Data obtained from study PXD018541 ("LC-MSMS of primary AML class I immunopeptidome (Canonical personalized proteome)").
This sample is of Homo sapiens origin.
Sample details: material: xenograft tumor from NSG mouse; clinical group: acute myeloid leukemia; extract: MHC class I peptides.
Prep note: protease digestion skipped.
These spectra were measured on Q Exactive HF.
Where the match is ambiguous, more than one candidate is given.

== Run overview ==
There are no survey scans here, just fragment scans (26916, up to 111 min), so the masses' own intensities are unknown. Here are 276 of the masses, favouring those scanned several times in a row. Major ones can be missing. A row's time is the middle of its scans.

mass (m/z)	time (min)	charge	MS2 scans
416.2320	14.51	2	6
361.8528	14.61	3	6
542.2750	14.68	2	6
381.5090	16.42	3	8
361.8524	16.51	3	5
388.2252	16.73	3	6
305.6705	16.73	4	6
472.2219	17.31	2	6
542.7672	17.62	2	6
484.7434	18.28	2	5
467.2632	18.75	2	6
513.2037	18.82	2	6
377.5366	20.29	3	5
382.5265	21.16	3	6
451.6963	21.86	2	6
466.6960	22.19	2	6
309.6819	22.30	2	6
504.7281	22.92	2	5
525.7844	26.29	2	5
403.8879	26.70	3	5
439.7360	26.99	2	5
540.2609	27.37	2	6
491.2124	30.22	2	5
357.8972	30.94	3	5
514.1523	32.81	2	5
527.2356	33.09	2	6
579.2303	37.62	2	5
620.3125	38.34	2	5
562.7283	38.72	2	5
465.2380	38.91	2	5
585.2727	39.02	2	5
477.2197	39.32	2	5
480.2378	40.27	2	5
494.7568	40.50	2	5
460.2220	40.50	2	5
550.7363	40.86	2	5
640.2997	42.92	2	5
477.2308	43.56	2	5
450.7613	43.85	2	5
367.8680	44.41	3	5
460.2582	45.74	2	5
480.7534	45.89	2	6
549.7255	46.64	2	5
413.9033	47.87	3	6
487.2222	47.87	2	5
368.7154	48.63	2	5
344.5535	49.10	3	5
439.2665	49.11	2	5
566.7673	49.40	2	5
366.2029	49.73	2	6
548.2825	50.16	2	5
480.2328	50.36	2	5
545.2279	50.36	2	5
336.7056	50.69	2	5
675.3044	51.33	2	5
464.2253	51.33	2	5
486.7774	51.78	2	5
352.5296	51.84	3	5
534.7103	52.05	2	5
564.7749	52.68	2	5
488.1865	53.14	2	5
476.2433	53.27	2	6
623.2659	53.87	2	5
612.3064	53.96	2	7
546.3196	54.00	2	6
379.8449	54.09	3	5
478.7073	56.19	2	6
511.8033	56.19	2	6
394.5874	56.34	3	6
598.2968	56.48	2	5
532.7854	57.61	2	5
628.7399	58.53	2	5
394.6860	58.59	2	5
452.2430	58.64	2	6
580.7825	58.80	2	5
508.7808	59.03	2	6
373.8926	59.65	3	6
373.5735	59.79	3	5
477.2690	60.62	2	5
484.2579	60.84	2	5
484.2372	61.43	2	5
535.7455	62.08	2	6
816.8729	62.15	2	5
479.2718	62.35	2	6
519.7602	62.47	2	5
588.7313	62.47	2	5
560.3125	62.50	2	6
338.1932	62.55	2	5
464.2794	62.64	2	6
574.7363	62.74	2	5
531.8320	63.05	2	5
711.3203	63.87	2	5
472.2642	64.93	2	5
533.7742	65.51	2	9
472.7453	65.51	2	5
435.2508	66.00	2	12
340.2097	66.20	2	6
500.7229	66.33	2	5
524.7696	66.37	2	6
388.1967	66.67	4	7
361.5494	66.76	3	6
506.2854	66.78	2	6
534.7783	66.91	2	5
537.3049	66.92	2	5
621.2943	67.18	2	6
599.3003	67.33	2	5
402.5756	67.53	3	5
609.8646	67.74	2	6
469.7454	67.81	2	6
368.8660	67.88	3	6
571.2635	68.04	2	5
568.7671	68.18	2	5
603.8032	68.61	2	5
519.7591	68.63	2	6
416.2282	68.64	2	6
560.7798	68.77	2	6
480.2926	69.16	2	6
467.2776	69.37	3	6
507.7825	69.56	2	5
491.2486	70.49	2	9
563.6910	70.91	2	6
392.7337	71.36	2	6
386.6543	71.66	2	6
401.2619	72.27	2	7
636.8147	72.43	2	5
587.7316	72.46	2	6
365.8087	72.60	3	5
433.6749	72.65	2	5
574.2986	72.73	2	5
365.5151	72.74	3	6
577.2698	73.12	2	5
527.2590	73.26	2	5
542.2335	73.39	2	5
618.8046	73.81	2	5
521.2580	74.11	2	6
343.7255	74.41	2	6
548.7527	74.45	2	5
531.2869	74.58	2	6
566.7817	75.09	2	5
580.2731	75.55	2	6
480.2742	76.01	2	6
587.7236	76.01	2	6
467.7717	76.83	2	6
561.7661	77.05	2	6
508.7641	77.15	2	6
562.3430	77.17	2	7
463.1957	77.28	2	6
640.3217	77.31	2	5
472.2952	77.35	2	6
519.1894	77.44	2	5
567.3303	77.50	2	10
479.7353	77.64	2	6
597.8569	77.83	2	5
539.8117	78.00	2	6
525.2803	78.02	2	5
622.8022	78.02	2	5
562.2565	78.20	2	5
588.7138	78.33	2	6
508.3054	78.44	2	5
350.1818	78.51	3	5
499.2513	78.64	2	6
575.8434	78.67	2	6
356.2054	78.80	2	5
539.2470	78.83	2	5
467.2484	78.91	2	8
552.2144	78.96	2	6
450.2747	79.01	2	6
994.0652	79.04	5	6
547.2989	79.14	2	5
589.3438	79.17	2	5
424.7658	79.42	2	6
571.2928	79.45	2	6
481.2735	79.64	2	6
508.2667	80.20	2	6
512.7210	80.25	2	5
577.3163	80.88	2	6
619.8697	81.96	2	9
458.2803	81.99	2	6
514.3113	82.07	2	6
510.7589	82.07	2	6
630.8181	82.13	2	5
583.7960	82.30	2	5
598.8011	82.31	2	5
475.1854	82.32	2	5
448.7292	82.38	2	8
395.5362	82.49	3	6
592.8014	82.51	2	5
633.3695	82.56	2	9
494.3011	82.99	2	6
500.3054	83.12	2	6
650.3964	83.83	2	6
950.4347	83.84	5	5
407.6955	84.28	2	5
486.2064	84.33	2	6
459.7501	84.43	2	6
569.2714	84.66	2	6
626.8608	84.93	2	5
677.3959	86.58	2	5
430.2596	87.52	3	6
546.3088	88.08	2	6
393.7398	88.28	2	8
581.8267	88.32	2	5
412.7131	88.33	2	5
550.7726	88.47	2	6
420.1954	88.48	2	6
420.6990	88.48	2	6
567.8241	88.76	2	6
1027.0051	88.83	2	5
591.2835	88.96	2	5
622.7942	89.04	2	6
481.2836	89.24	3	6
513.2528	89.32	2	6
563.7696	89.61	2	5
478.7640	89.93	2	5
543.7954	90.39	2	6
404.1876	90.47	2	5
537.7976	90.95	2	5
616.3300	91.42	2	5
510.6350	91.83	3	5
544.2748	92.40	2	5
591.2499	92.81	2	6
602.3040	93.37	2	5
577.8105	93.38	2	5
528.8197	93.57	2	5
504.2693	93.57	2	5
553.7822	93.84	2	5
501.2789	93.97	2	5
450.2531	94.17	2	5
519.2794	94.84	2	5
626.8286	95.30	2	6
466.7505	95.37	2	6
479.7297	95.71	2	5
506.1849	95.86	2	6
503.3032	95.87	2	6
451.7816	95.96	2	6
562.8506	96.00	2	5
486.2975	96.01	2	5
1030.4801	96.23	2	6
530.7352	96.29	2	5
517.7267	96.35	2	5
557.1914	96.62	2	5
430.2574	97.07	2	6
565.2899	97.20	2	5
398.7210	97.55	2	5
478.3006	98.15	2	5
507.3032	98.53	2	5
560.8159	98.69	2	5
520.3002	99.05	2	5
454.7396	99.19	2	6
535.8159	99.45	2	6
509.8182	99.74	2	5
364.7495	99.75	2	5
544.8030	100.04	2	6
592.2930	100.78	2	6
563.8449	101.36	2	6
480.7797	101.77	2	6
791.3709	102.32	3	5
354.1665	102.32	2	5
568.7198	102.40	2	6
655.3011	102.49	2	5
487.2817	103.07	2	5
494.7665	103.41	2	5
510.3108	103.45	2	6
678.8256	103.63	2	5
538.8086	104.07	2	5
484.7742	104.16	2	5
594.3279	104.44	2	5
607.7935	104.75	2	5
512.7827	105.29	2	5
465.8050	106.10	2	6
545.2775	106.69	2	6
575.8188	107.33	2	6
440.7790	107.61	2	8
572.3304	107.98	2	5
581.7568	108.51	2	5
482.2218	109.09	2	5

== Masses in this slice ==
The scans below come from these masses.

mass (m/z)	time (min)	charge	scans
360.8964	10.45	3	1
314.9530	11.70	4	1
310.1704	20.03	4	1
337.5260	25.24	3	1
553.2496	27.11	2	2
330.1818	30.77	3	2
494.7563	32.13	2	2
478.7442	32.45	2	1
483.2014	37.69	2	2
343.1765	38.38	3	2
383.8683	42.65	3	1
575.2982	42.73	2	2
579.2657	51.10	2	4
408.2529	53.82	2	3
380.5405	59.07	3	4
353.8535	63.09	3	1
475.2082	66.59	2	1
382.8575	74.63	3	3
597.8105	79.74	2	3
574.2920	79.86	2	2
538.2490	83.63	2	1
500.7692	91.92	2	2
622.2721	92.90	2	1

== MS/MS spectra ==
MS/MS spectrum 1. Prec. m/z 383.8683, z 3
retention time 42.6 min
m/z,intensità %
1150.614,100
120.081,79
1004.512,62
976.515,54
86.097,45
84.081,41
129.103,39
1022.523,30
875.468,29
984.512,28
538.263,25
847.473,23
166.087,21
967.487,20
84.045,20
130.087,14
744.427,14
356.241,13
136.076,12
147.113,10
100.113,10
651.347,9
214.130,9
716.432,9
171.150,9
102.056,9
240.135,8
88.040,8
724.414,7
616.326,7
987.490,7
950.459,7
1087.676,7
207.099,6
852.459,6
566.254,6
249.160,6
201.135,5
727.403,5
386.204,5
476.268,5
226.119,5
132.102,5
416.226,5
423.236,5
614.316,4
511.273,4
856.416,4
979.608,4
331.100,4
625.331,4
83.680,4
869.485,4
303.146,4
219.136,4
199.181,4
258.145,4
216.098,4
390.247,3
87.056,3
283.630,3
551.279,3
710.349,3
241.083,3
Best hit: KEQKLQNDF (prob. 95%)
Assigned peaks:
84.045 Imm-E-H2O
84.081 Imm-K-NH3
86.097 Imm-L/I
87.056 Imm-N
88.040 Imm-D
102.056 Imm-E
120.081 Imm-F
166.087 y1
240.135 b2-H2O
258.145 b2
386.204 b3
852.459 b7-NH3
869.485 b7
967.487 b8-NH3
984.512 b8

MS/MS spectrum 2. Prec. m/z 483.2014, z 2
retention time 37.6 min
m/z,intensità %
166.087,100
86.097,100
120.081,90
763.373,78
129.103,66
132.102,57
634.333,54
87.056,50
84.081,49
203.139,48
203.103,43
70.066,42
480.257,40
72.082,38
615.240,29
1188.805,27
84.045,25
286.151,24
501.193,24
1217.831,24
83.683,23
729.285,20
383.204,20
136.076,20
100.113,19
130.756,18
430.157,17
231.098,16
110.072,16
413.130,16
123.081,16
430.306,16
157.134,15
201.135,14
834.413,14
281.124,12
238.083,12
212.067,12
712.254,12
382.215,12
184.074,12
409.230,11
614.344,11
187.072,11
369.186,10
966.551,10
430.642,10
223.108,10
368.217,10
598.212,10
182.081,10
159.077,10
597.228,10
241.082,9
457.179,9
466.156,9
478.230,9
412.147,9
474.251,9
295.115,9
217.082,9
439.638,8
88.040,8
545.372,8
Best hit: QEDGANNAF (prob. 99%)
Assigned peaks:
84.045 Imm-E-H2O
87.056 Imm-N
88.040 Imm-D
120.081 Imm-F
166.087 y1
241.082 b2-NH3
412.147 b4-H2O
413.130 b4-NH3
430.157 b4
501.193 b5
597.228 b6-H2O
598.212 b6-NH3
615.240 b6
712.254 b7-NH3
729.285 b7
Probably mixed in: REPPPGEAI, 2+, precursor 483.26. Ions: y1 132.102, y2 203.139, b2 286.151, b3 383.204, b4 480.257, b6 634.333, b7 763.373, b8 834.413

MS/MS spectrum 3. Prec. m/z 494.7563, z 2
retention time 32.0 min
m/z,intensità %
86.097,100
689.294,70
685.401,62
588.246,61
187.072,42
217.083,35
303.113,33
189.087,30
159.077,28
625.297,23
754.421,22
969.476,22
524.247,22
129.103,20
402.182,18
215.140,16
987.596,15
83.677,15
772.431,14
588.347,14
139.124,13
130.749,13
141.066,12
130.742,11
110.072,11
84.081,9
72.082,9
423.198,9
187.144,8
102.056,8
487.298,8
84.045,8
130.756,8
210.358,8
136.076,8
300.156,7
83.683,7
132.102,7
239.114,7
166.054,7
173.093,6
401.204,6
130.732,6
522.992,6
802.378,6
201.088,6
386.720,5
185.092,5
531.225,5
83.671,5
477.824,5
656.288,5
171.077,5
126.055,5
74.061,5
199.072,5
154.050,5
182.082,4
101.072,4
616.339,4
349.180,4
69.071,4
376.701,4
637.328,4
Best hit: SESPTARQI (prob. 99%)
Assigned peaks:
74.061 Imm-T
84.045 Imm-E-H2O
86.097 Imm-L/I
101.072 Imm-Q
102.056 Imm-E
132.102 y1
189.087 a2
199.072 b2-H2O
217.083 b2
386.720 y7²⁺
487.298 y4
588.347 y5
685.401 y6
754.421 y7-H2O
772.431 y7
Probably mixed in: GEITGEVHM[Oxidation], 2+, precursor 494.72. Ions: y1 166.054, b2 187.072, b3 300.156, y2 303.113, b4 401.204, y3 402.182, y4 531.225, y5 588.246, y6 689.294, y7 802.378

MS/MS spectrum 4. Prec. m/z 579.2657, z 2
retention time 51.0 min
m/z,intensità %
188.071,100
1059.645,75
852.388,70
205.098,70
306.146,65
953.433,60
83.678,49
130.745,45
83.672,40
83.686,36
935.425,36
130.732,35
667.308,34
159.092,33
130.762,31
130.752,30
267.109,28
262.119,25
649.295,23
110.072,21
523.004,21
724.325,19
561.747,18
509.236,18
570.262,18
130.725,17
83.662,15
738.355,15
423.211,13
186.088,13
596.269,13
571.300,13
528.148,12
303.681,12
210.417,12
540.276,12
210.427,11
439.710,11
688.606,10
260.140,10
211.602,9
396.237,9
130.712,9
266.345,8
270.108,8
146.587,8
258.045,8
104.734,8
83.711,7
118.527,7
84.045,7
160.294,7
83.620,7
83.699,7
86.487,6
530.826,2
Best hit: HEIESAGQTW (prob. 99%)
Assigned peaks:
84.045 Imm-E-H2O
110.072 Imm-H
159.092 Imm-W
205.098 y1
267.109 b2
306.146 y2
509.236 b4
570.262 parent-H2O²⁺
596.269 b5
649.295 y6
667.308 b6
724.325 b7
852.388 b8
935.425 b9-H2O
953.433 b9

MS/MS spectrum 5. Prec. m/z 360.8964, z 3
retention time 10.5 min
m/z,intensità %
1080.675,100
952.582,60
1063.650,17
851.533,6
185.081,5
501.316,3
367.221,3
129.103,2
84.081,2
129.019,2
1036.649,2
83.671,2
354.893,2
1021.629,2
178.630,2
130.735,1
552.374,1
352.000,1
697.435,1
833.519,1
Best hit: RRAPVPRTK (prob. 90%)
Assigned peaks:
84.081 Imm-K-NH3
129.103 y1-H2O
354.893 parent-H2O³⁺
367.221 b3-NH3
501.316 y4
697.435 y6
833.519 b7
1080.675 parent

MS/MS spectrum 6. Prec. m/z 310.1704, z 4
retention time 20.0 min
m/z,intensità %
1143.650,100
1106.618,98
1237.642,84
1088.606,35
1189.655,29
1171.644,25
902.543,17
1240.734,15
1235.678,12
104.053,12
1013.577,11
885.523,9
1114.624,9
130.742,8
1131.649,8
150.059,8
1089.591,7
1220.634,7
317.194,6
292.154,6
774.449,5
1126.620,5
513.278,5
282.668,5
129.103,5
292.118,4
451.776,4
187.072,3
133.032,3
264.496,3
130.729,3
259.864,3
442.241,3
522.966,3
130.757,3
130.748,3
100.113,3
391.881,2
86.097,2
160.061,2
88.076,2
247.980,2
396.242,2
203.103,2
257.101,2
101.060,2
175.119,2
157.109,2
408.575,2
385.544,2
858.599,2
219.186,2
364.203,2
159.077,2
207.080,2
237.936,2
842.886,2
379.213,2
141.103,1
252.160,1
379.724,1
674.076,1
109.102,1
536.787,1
Best hit: RRFRASKEGM (prob. 99%)
Assigned peaks:
104.053 Imm-M
150.059 y1
157.109 b2²⁺
207.080 y2
379.213 b6-NH3²⁺
451.776 b7²⁺
774.449 b6
885.523 b7-NH3
902.543 b7
1013.577 b8-H2O
1088.606 b9

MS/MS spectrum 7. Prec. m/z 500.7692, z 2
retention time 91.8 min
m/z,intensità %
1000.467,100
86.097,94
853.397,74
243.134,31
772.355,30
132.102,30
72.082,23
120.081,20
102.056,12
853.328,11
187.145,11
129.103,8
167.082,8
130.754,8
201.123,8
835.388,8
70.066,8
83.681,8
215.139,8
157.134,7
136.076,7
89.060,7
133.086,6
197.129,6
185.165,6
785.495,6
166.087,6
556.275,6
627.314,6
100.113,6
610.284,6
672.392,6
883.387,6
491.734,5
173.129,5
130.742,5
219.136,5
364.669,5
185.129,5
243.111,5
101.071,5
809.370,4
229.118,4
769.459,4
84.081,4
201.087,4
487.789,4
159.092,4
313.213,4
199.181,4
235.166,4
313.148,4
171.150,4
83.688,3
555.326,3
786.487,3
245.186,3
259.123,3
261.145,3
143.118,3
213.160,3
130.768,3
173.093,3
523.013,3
Best hit: AENQLALEL (prob. 99%)
Assigned peaks:
86.097 Imm-L/I
101.071 Imm-Q
102.056 Imm-E
132.102 y1
173.093 a2
201.087 b2
243.134 y2-H2O
261.145 y2
556.275 b5
610.284 b6-NH3
627.314 b6

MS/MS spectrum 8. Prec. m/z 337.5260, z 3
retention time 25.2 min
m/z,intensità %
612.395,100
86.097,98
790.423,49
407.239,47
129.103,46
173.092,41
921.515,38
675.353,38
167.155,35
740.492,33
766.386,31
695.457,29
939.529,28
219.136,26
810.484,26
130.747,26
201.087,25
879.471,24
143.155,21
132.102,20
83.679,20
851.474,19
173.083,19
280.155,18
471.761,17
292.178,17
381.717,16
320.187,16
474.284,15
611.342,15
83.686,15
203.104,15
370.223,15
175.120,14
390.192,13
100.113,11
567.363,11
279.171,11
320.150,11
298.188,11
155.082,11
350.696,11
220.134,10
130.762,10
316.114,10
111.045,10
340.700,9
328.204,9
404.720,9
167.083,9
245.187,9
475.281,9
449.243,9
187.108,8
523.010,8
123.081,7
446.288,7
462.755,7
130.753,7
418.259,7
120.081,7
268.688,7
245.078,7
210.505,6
Best hit: AEDKKGHLI (prob. 99%)
Assigned peaks:
86.097 Imm-L/I
132.102 y1
173.092 a2
201.087 b2
245.187 y2
316.114 b3
567.363 y5
695.457 y6
766.386 b7
810.484 y7
851.474 a8
879.471 b8
921.515 y8-H2O
939.529 y8

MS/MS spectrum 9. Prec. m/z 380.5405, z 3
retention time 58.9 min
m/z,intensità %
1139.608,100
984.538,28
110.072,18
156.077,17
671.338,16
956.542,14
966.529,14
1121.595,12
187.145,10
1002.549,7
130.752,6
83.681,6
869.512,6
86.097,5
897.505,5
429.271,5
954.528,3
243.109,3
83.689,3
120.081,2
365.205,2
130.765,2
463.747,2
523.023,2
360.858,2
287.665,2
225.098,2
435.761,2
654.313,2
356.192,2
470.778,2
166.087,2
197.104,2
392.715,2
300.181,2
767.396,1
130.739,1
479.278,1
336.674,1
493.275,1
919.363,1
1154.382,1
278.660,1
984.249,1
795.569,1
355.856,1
Best hit: GRWRDILSH (prob. 99%)
Assigned peaks:
86.097 Imm-L/I
110.072 Imm-H
156.077 y1
197.104 b2-NH3
225.098 y2-H2O
243.109 y2
278.660 b4²⁺
356.192 y3
392.715 b6²⁺
463.747 y7²⁺
654.313 b5-NH3
671.338 b5
767.396 b6-NH3
869.512 a7
897.505 b7
956.542 a8
966.529 b8-H2O
984.538 b8
1139.608 parent

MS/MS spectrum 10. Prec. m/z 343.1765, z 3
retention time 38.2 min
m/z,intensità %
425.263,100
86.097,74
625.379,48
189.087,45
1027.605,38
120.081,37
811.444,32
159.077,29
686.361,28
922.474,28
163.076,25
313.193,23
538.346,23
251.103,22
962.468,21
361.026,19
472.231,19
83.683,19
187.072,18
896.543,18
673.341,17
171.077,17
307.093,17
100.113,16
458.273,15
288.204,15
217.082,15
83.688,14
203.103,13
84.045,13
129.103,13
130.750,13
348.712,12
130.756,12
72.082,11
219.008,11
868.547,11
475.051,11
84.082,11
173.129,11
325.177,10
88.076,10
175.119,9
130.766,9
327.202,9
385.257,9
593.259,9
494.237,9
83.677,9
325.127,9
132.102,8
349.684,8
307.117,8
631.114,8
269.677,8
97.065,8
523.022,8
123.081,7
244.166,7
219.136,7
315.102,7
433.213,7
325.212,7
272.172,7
Best hit: SEDASIHRL (prob. 99%)
Assigned peaks:
84.045 Imm-E-H2O
86.097 Imm-L/I
132.102 y1
189.087 a2
217.082 b2
269.677 y4²⁺
288.204 y2
313.193 y5²⁺
348.712 y6²⁺
425.263 y3
538.346 y4
625.379 y5
811.444 y7
922.474 y8-H2O

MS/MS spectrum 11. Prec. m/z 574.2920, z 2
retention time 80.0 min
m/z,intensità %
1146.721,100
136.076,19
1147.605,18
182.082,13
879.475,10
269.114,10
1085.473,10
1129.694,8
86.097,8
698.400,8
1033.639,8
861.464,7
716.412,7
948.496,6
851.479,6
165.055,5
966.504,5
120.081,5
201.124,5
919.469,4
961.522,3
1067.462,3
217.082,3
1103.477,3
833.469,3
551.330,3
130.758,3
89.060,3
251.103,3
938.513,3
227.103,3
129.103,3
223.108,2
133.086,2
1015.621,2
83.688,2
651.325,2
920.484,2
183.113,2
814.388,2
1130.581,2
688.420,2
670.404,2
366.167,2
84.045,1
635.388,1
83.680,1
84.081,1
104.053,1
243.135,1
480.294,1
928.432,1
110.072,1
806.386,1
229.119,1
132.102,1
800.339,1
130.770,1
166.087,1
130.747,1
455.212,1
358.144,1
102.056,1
Best hit: EVIRAFYSY (prob. 99%)
Assigned peaks:
84.045 Imm-E-H2O
86.097 Imm-L/I
102.056 a1
120.081 Imm-F
136.076 Imm-Y
182.082 y1
201.124 a2
229.119 b2
251.103 y2-H2O
269.114 y2
480.294 b4-H2O
551.330 b5-H2O
688.420 a6
698.400 b6-H2O
716.412 b6
806.386 y6
851.479 a7
861.464 b7-H2O
879.475 b7
919.469 y7
938.513 a8
948.496 b8-H2O
966.504 b8

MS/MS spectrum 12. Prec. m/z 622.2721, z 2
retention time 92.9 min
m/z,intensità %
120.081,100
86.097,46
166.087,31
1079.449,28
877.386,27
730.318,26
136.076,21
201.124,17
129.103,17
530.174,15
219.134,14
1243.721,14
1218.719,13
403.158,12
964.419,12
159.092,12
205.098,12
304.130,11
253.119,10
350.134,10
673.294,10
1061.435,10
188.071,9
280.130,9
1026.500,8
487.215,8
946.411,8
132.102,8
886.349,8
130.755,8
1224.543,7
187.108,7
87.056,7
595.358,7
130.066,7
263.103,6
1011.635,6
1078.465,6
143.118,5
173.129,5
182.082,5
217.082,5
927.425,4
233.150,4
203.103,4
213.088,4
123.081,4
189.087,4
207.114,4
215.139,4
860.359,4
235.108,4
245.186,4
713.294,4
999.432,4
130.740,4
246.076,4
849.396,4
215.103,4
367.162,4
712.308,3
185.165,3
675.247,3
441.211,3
Best hit: KENDWGFSNF (prob. 99%)
Assigned peaks:
87.056 Imm-N
120.081 Imm-F
159.092 Imm-W
166.087 y1
205.098 internal-GF
207.114 internal-FS-CO
235.108 internal-FS
263.103 y2-NH3
280.130 y2
350.134 y3-NH3
367.162 y3
487.215 b4
673.294 b5
712.308 b6-H2O
713.294 b6-NH3
730.318 b6
849.396 a7
860.359 b7-NH3
877.386 b7
946.411 b8-H2O
964.419 b8
1061.435 b9-NH3
1078.465 b9

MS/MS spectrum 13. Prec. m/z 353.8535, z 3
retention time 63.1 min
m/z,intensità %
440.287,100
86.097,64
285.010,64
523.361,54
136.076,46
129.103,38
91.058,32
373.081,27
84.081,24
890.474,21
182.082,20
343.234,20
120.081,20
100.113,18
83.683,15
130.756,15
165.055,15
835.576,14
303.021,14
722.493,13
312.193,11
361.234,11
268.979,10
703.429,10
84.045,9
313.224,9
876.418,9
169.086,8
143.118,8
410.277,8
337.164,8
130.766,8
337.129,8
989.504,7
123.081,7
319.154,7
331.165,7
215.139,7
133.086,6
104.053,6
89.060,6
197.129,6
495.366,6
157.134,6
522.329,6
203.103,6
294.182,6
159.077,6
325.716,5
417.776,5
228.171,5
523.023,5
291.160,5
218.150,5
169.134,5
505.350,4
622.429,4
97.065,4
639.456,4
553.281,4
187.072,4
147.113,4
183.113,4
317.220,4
Best hit: unidentified

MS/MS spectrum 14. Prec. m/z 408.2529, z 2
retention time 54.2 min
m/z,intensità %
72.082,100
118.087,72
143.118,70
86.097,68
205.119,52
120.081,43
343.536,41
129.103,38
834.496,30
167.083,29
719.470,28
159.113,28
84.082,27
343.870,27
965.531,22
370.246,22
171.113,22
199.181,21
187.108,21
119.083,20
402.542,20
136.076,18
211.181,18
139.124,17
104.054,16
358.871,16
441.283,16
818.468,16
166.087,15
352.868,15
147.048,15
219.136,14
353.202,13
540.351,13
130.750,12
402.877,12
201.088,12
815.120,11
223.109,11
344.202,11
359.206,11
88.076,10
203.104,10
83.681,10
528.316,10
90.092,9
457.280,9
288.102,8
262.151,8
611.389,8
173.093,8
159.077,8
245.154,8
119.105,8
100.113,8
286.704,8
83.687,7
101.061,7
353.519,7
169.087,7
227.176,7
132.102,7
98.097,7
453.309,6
Best hit: GLAKAVASV (prob. 98%)
Assigned peaks:
72.082 Imm-V
84.082 Imm-K-NH3
86.097 Imm-L/I
118.087 y1
143.118 a2
171.113 b2
187.108 y2-H2O
205.119 y2
370.246 b4
441.283 b5
540.351 b6
611.389 b7

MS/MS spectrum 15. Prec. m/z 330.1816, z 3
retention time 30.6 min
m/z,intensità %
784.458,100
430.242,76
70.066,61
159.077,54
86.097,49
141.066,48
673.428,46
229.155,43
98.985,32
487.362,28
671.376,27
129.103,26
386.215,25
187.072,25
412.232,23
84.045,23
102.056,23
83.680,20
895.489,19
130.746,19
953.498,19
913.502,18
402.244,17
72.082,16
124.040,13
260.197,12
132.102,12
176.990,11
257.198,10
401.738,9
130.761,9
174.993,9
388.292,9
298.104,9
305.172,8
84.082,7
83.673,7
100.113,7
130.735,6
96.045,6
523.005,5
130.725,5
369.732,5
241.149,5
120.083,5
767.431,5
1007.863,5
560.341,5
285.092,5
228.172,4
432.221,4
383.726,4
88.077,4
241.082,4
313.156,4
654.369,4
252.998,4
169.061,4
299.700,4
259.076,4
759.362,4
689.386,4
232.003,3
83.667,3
Best hit: GEEGEVKKL (prob. 99%)
Assigned peaks:
72.082 Imm-V
84.045 Imm-E-H2O
84.082 Imm-K-NH3
86.097 Imm-L/I
102.056 Imm-E
132.102 y1
159.077 a2
169.061 b2-H2O
187.072 b2
260.197 y2
298.104 b3-H2O
299.700 y5-H2O²⁺
388.292 y3
401.738 y7²⁺
487.362 y4
673.428 y6
784.458 y7-H2O
913.502 y8-H2O

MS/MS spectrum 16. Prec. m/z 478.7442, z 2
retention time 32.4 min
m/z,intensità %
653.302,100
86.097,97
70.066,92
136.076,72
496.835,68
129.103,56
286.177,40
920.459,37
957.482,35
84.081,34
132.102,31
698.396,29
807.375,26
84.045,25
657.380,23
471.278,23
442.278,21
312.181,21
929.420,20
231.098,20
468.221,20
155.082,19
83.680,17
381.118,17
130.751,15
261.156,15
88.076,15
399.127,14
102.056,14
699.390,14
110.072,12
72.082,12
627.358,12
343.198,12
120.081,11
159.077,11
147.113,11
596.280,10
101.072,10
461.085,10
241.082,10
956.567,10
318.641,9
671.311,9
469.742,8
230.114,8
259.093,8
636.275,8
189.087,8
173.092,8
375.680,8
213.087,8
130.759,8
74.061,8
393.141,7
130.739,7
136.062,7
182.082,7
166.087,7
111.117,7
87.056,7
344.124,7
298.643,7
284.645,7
Best hit: EEARQGPGL (prob. 99%)
Assigned peaks:
70.066 Imm-P
84.045 Imm-E-H2O
86.097 Imm-L/I
101.072 Imm-Q
102.056 a1
132.102 y1
155.082 internal-GP
231.098 a2
241.082 b2-H2O
259.093 b2
286.177 y3
298.643 b5-H2O²⁺
343.198 y4
375.680 b7-H2O²⁺
468.221 b4-H2O
469.742 parent-H2O²⁺
596.280 b5-H2O
627.358 y6
653.302 b6-H2O
671.311 b6
698.396 y7
807.375 b8-H2O

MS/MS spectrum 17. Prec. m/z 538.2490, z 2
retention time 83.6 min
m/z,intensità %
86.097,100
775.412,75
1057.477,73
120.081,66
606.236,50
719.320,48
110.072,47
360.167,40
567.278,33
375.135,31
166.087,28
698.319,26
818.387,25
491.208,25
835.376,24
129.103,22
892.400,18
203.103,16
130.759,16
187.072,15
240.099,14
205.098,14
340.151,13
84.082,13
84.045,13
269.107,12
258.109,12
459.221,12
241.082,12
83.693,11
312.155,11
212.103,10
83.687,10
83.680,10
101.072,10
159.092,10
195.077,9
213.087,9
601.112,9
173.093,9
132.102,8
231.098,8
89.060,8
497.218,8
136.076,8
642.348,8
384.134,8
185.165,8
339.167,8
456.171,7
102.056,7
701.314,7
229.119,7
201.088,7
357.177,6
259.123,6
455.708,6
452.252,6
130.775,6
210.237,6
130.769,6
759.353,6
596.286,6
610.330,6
Best hit: QEVLDMHGF (prob. 99%)
Assigned peaks:
84.045 Imm-E-H2O
86.097 Imm-L/I
101.072 a1
102.056 Imm-E
110.072 Imm-H
120.081 Imm-F
166.087 y1
205.098 y2-H2O
229.119 internal-EV
240.099 b2-H2O
241.082 b2-NH3
258.109 b2
269.107 internal-MH
339.167 b3-H2O
340.151 b3-NH3
357.177 b3
360.167 y3
384.134 internal-DMH
452.252 b4-H2O
455.708 b8²⁺
491.208 y4
497.218 internal-LDMH
567.278 b5-H2O
606.236 y5
698.319 b6-H2O
701.314 y6-H2O
719.320 y6
818.387 y7
835.376 b7-H2O
892.400 b8-H2O

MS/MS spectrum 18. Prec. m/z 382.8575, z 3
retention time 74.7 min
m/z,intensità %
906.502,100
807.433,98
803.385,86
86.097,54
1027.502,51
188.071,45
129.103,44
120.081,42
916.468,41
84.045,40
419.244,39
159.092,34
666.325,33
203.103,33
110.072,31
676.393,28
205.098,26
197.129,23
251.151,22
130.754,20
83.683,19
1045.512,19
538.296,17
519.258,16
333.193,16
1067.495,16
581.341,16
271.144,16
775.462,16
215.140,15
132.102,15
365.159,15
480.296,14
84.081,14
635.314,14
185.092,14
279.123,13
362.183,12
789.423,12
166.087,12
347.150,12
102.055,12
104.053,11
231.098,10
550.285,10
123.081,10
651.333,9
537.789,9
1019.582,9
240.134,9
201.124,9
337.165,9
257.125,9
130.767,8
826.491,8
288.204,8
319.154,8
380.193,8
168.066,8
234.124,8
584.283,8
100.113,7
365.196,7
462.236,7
Best hit: TELHFGEKW (prob. 99%)
Assigned peaks:
84.045 Imm-E-H2O
84.081 Imm-K-NH3
86.097 Imm-L/I
102.055 Imm-E
110.072 Imm-H
120.081 Imm-F
159.092 Imm-W
203.103 a2
205.098 y1
231.098 b2
333.193 y2
362.183 internal-ELH-H2O
380.193 internal-ELH
462.236 y3
519.258 y4
666.325 y5
803.385 y6
916.468 y7
1027.502 y8-H2O
1045.512 y8

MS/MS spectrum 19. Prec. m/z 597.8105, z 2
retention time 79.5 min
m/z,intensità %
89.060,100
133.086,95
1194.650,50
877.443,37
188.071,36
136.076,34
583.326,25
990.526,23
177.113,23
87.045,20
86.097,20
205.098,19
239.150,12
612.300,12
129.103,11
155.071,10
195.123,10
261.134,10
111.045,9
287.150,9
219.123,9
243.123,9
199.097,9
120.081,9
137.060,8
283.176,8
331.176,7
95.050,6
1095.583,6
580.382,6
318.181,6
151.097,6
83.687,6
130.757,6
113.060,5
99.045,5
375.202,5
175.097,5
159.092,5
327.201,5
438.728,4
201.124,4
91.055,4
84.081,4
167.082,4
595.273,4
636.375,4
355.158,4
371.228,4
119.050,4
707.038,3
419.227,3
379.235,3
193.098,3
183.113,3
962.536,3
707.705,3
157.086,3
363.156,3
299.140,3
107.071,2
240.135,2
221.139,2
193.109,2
Best hit: KEPEQPPALW (prob. 90%)
Assigned peaks:
84.081 Imm-K-NH3
86.097 Imm-L/I
159.092 Imm-W
205.098 y1
240.135 b2-H2O
318.181 y2
327.201 a3
379.235 internal-PPAL
583.326 y5
595.273 b5-NH3
612.300 b5
877.443 b8
962.536 a9
990.526 b9

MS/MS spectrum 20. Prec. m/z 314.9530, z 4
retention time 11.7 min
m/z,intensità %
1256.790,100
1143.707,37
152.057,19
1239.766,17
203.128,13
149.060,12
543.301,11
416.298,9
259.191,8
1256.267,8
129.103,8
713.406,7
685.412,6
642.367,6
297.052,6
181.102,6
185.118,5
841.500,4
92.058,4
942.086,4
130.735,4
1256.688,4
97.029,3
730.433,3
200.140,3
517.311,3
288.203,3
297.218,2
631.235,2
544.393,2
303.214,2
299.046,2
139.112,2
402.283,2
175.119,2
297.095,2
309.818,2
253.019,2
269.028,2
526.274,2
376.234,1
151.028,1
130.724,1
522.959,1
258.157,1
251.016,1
Best hit: RRTEVAKKRL (prob. 90%)
Assigned peaks:
200.140 y3-NH3²⁺
288.203 y2
416.298 y3
526.274 b4-NH3
543.301 b4
544.393 y4
642.367 b5
685.412 a6
713.406 b6
841.500 b7
1256.790 parent

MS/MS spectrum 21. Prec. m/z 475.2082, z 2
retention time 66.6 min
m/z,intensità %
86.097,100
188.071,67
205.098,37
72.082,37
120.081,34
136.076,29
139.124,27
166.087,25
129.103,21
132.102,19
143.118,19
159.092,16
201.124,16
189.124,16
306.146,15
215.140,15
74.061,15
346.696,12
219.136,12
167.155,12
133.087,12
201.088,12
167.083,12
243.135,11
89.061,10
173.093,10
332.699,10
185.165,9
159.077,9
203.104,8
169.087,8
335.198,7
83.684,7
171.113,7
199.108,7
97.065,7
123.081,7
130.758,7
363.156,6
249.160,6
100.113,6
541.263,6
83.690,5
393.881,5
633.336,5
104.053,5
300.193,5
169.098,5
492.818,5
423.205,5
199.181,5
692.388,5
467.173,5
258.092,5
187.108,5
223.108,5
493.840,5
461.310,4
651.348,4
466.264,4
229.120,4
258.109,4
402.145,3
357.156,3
Best hit: IESGPGCTW (prob. 95%)
Assigned peaks:
74.061 Imm-T
86.097 Imm-L/I
159.092 Imm-W
205.098 y1
215.140 a2
243.135 b2
258.092 internal-PGC
306.146 y2
541.263 b6

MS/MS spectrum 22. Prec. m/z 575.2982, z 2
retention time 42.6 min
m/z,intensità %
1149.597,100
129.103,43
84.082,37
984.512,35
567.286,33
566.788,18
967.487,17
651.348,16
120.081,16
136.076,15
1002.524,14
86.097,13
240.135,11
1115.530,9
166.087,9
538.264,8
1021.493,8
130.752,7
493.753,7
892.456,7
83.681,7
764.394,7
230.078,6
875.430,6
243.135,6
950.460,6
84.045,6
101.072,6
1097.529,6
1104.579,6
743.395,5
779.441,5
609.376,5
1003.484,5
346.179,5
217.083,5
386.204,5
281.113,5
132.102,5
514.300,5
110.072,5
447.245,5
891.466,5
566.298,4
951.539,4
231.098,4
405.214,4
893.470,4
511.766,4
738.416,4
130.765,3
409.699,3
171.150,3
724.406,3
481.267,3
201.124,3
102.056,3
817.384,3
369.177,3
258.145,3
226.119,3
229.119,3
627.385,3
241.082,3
Same neutral mass as scan 1, in a different charge state and at about the same time. The peaks in common include scan 1's b2, b3, b8 and y1.
Best hit: KEQKLQNDF (prob. 99%)
Assigned peaks:
84.045 Imm-E-H2O
84.082 Imm-K-NH3
86.097 Imm-L/I
101.072 Imm-Q
102.056 Imm-E
120.081 Imm-F
166.087 y1
240.135 b2-H2O
258.145 b2
281.113 y2
369.177 b3-NH3
386.204 b3
514.300 b4
566.298 parent-H2O²⁺
566.788 parent-NH3²⁺
609.376 b5-H2O
627.385 b5
738.416 b6-NH3
764.394 y6
875.430 y7-NH3
892.456 y7
967.487 b8-NH3
984.512 b8
1003.484 y8-H2O
1021.493 y8
1149.597 parent

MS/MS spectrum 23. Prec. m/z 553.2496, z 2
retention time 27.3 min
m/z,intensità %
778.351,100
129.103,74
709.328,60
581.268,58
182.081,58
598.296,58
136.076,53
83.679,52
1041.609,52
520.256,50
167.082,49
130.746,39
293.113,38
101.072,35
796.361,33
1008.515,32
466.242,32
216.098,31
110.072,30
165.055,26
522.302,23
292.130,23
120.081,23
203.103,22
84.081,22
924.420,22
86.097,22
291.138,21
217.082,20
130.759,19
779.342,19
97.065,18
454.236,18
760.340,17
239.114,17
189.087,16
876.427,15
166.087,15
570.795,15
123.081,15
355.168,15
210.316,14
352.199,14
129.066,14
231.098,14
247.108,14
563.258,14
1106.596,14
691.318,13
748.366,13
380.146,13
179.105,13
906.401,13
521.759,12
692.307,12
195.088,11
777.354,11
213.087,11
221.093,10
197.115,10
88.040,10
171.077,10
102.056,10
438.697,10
Best hit: HTINDQSQY (prob. 99%)
Assigned peaks:
86.097 Imm-L/I
88.040 Imm-D
101.072 Imm-Q
110.072 Imm-H
136.076 Imm-Y
182.081 y1
216.098 internal-QS
239.114 b2
291.138 b5²⁺
292.130 y2-H2O
293.113 y2-NH3
352.199 b3
355.168 b6²⁺
380.146 y3-NH3
466.242 b4
563.258 b5-H2O
581.268 b5
691.318 b6-H2O
692.307 b6-NH3
709.328 b6
778.351 b7-H2O
796.361 b7
906.401 b8-H2O
924.420 b8

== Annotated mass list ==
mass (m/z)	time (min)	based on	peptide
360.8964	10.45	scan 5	RRAPVPRTK
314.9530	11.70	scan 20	RRTEVAKKRL
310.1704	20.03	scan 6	RRFRASKEGM
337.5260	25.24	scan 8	AEDKKGHLI
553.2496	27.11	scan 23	HTINDQSQY
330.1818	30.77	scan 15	GEEGEVKKL
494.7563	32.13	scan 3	SESPTARQI
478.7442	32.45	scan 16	EEARQGPGL
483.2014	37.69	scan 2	QEDGANNAF
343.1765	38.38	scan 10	SEDASIHRL
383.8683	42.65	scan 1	KEQKLQNDF
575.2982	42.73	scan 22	KEQKLQNDF
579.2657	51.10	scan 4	HEIESAGQTW
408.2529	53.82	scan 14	GLAKAVASV
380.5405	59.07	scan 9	GRWRDILSH
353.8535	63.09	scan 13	not assigned
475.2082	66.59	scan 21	IESGPGCTW
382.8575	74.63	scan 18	TELHFGEKW
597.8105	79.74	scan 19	KEPEQPPALW
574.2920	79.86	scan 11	EVIRAFYSY
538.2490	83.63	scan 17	QEVLDMHGF
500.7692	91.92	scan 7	AENQLALEL
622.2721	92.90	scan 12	KENDWGFSNF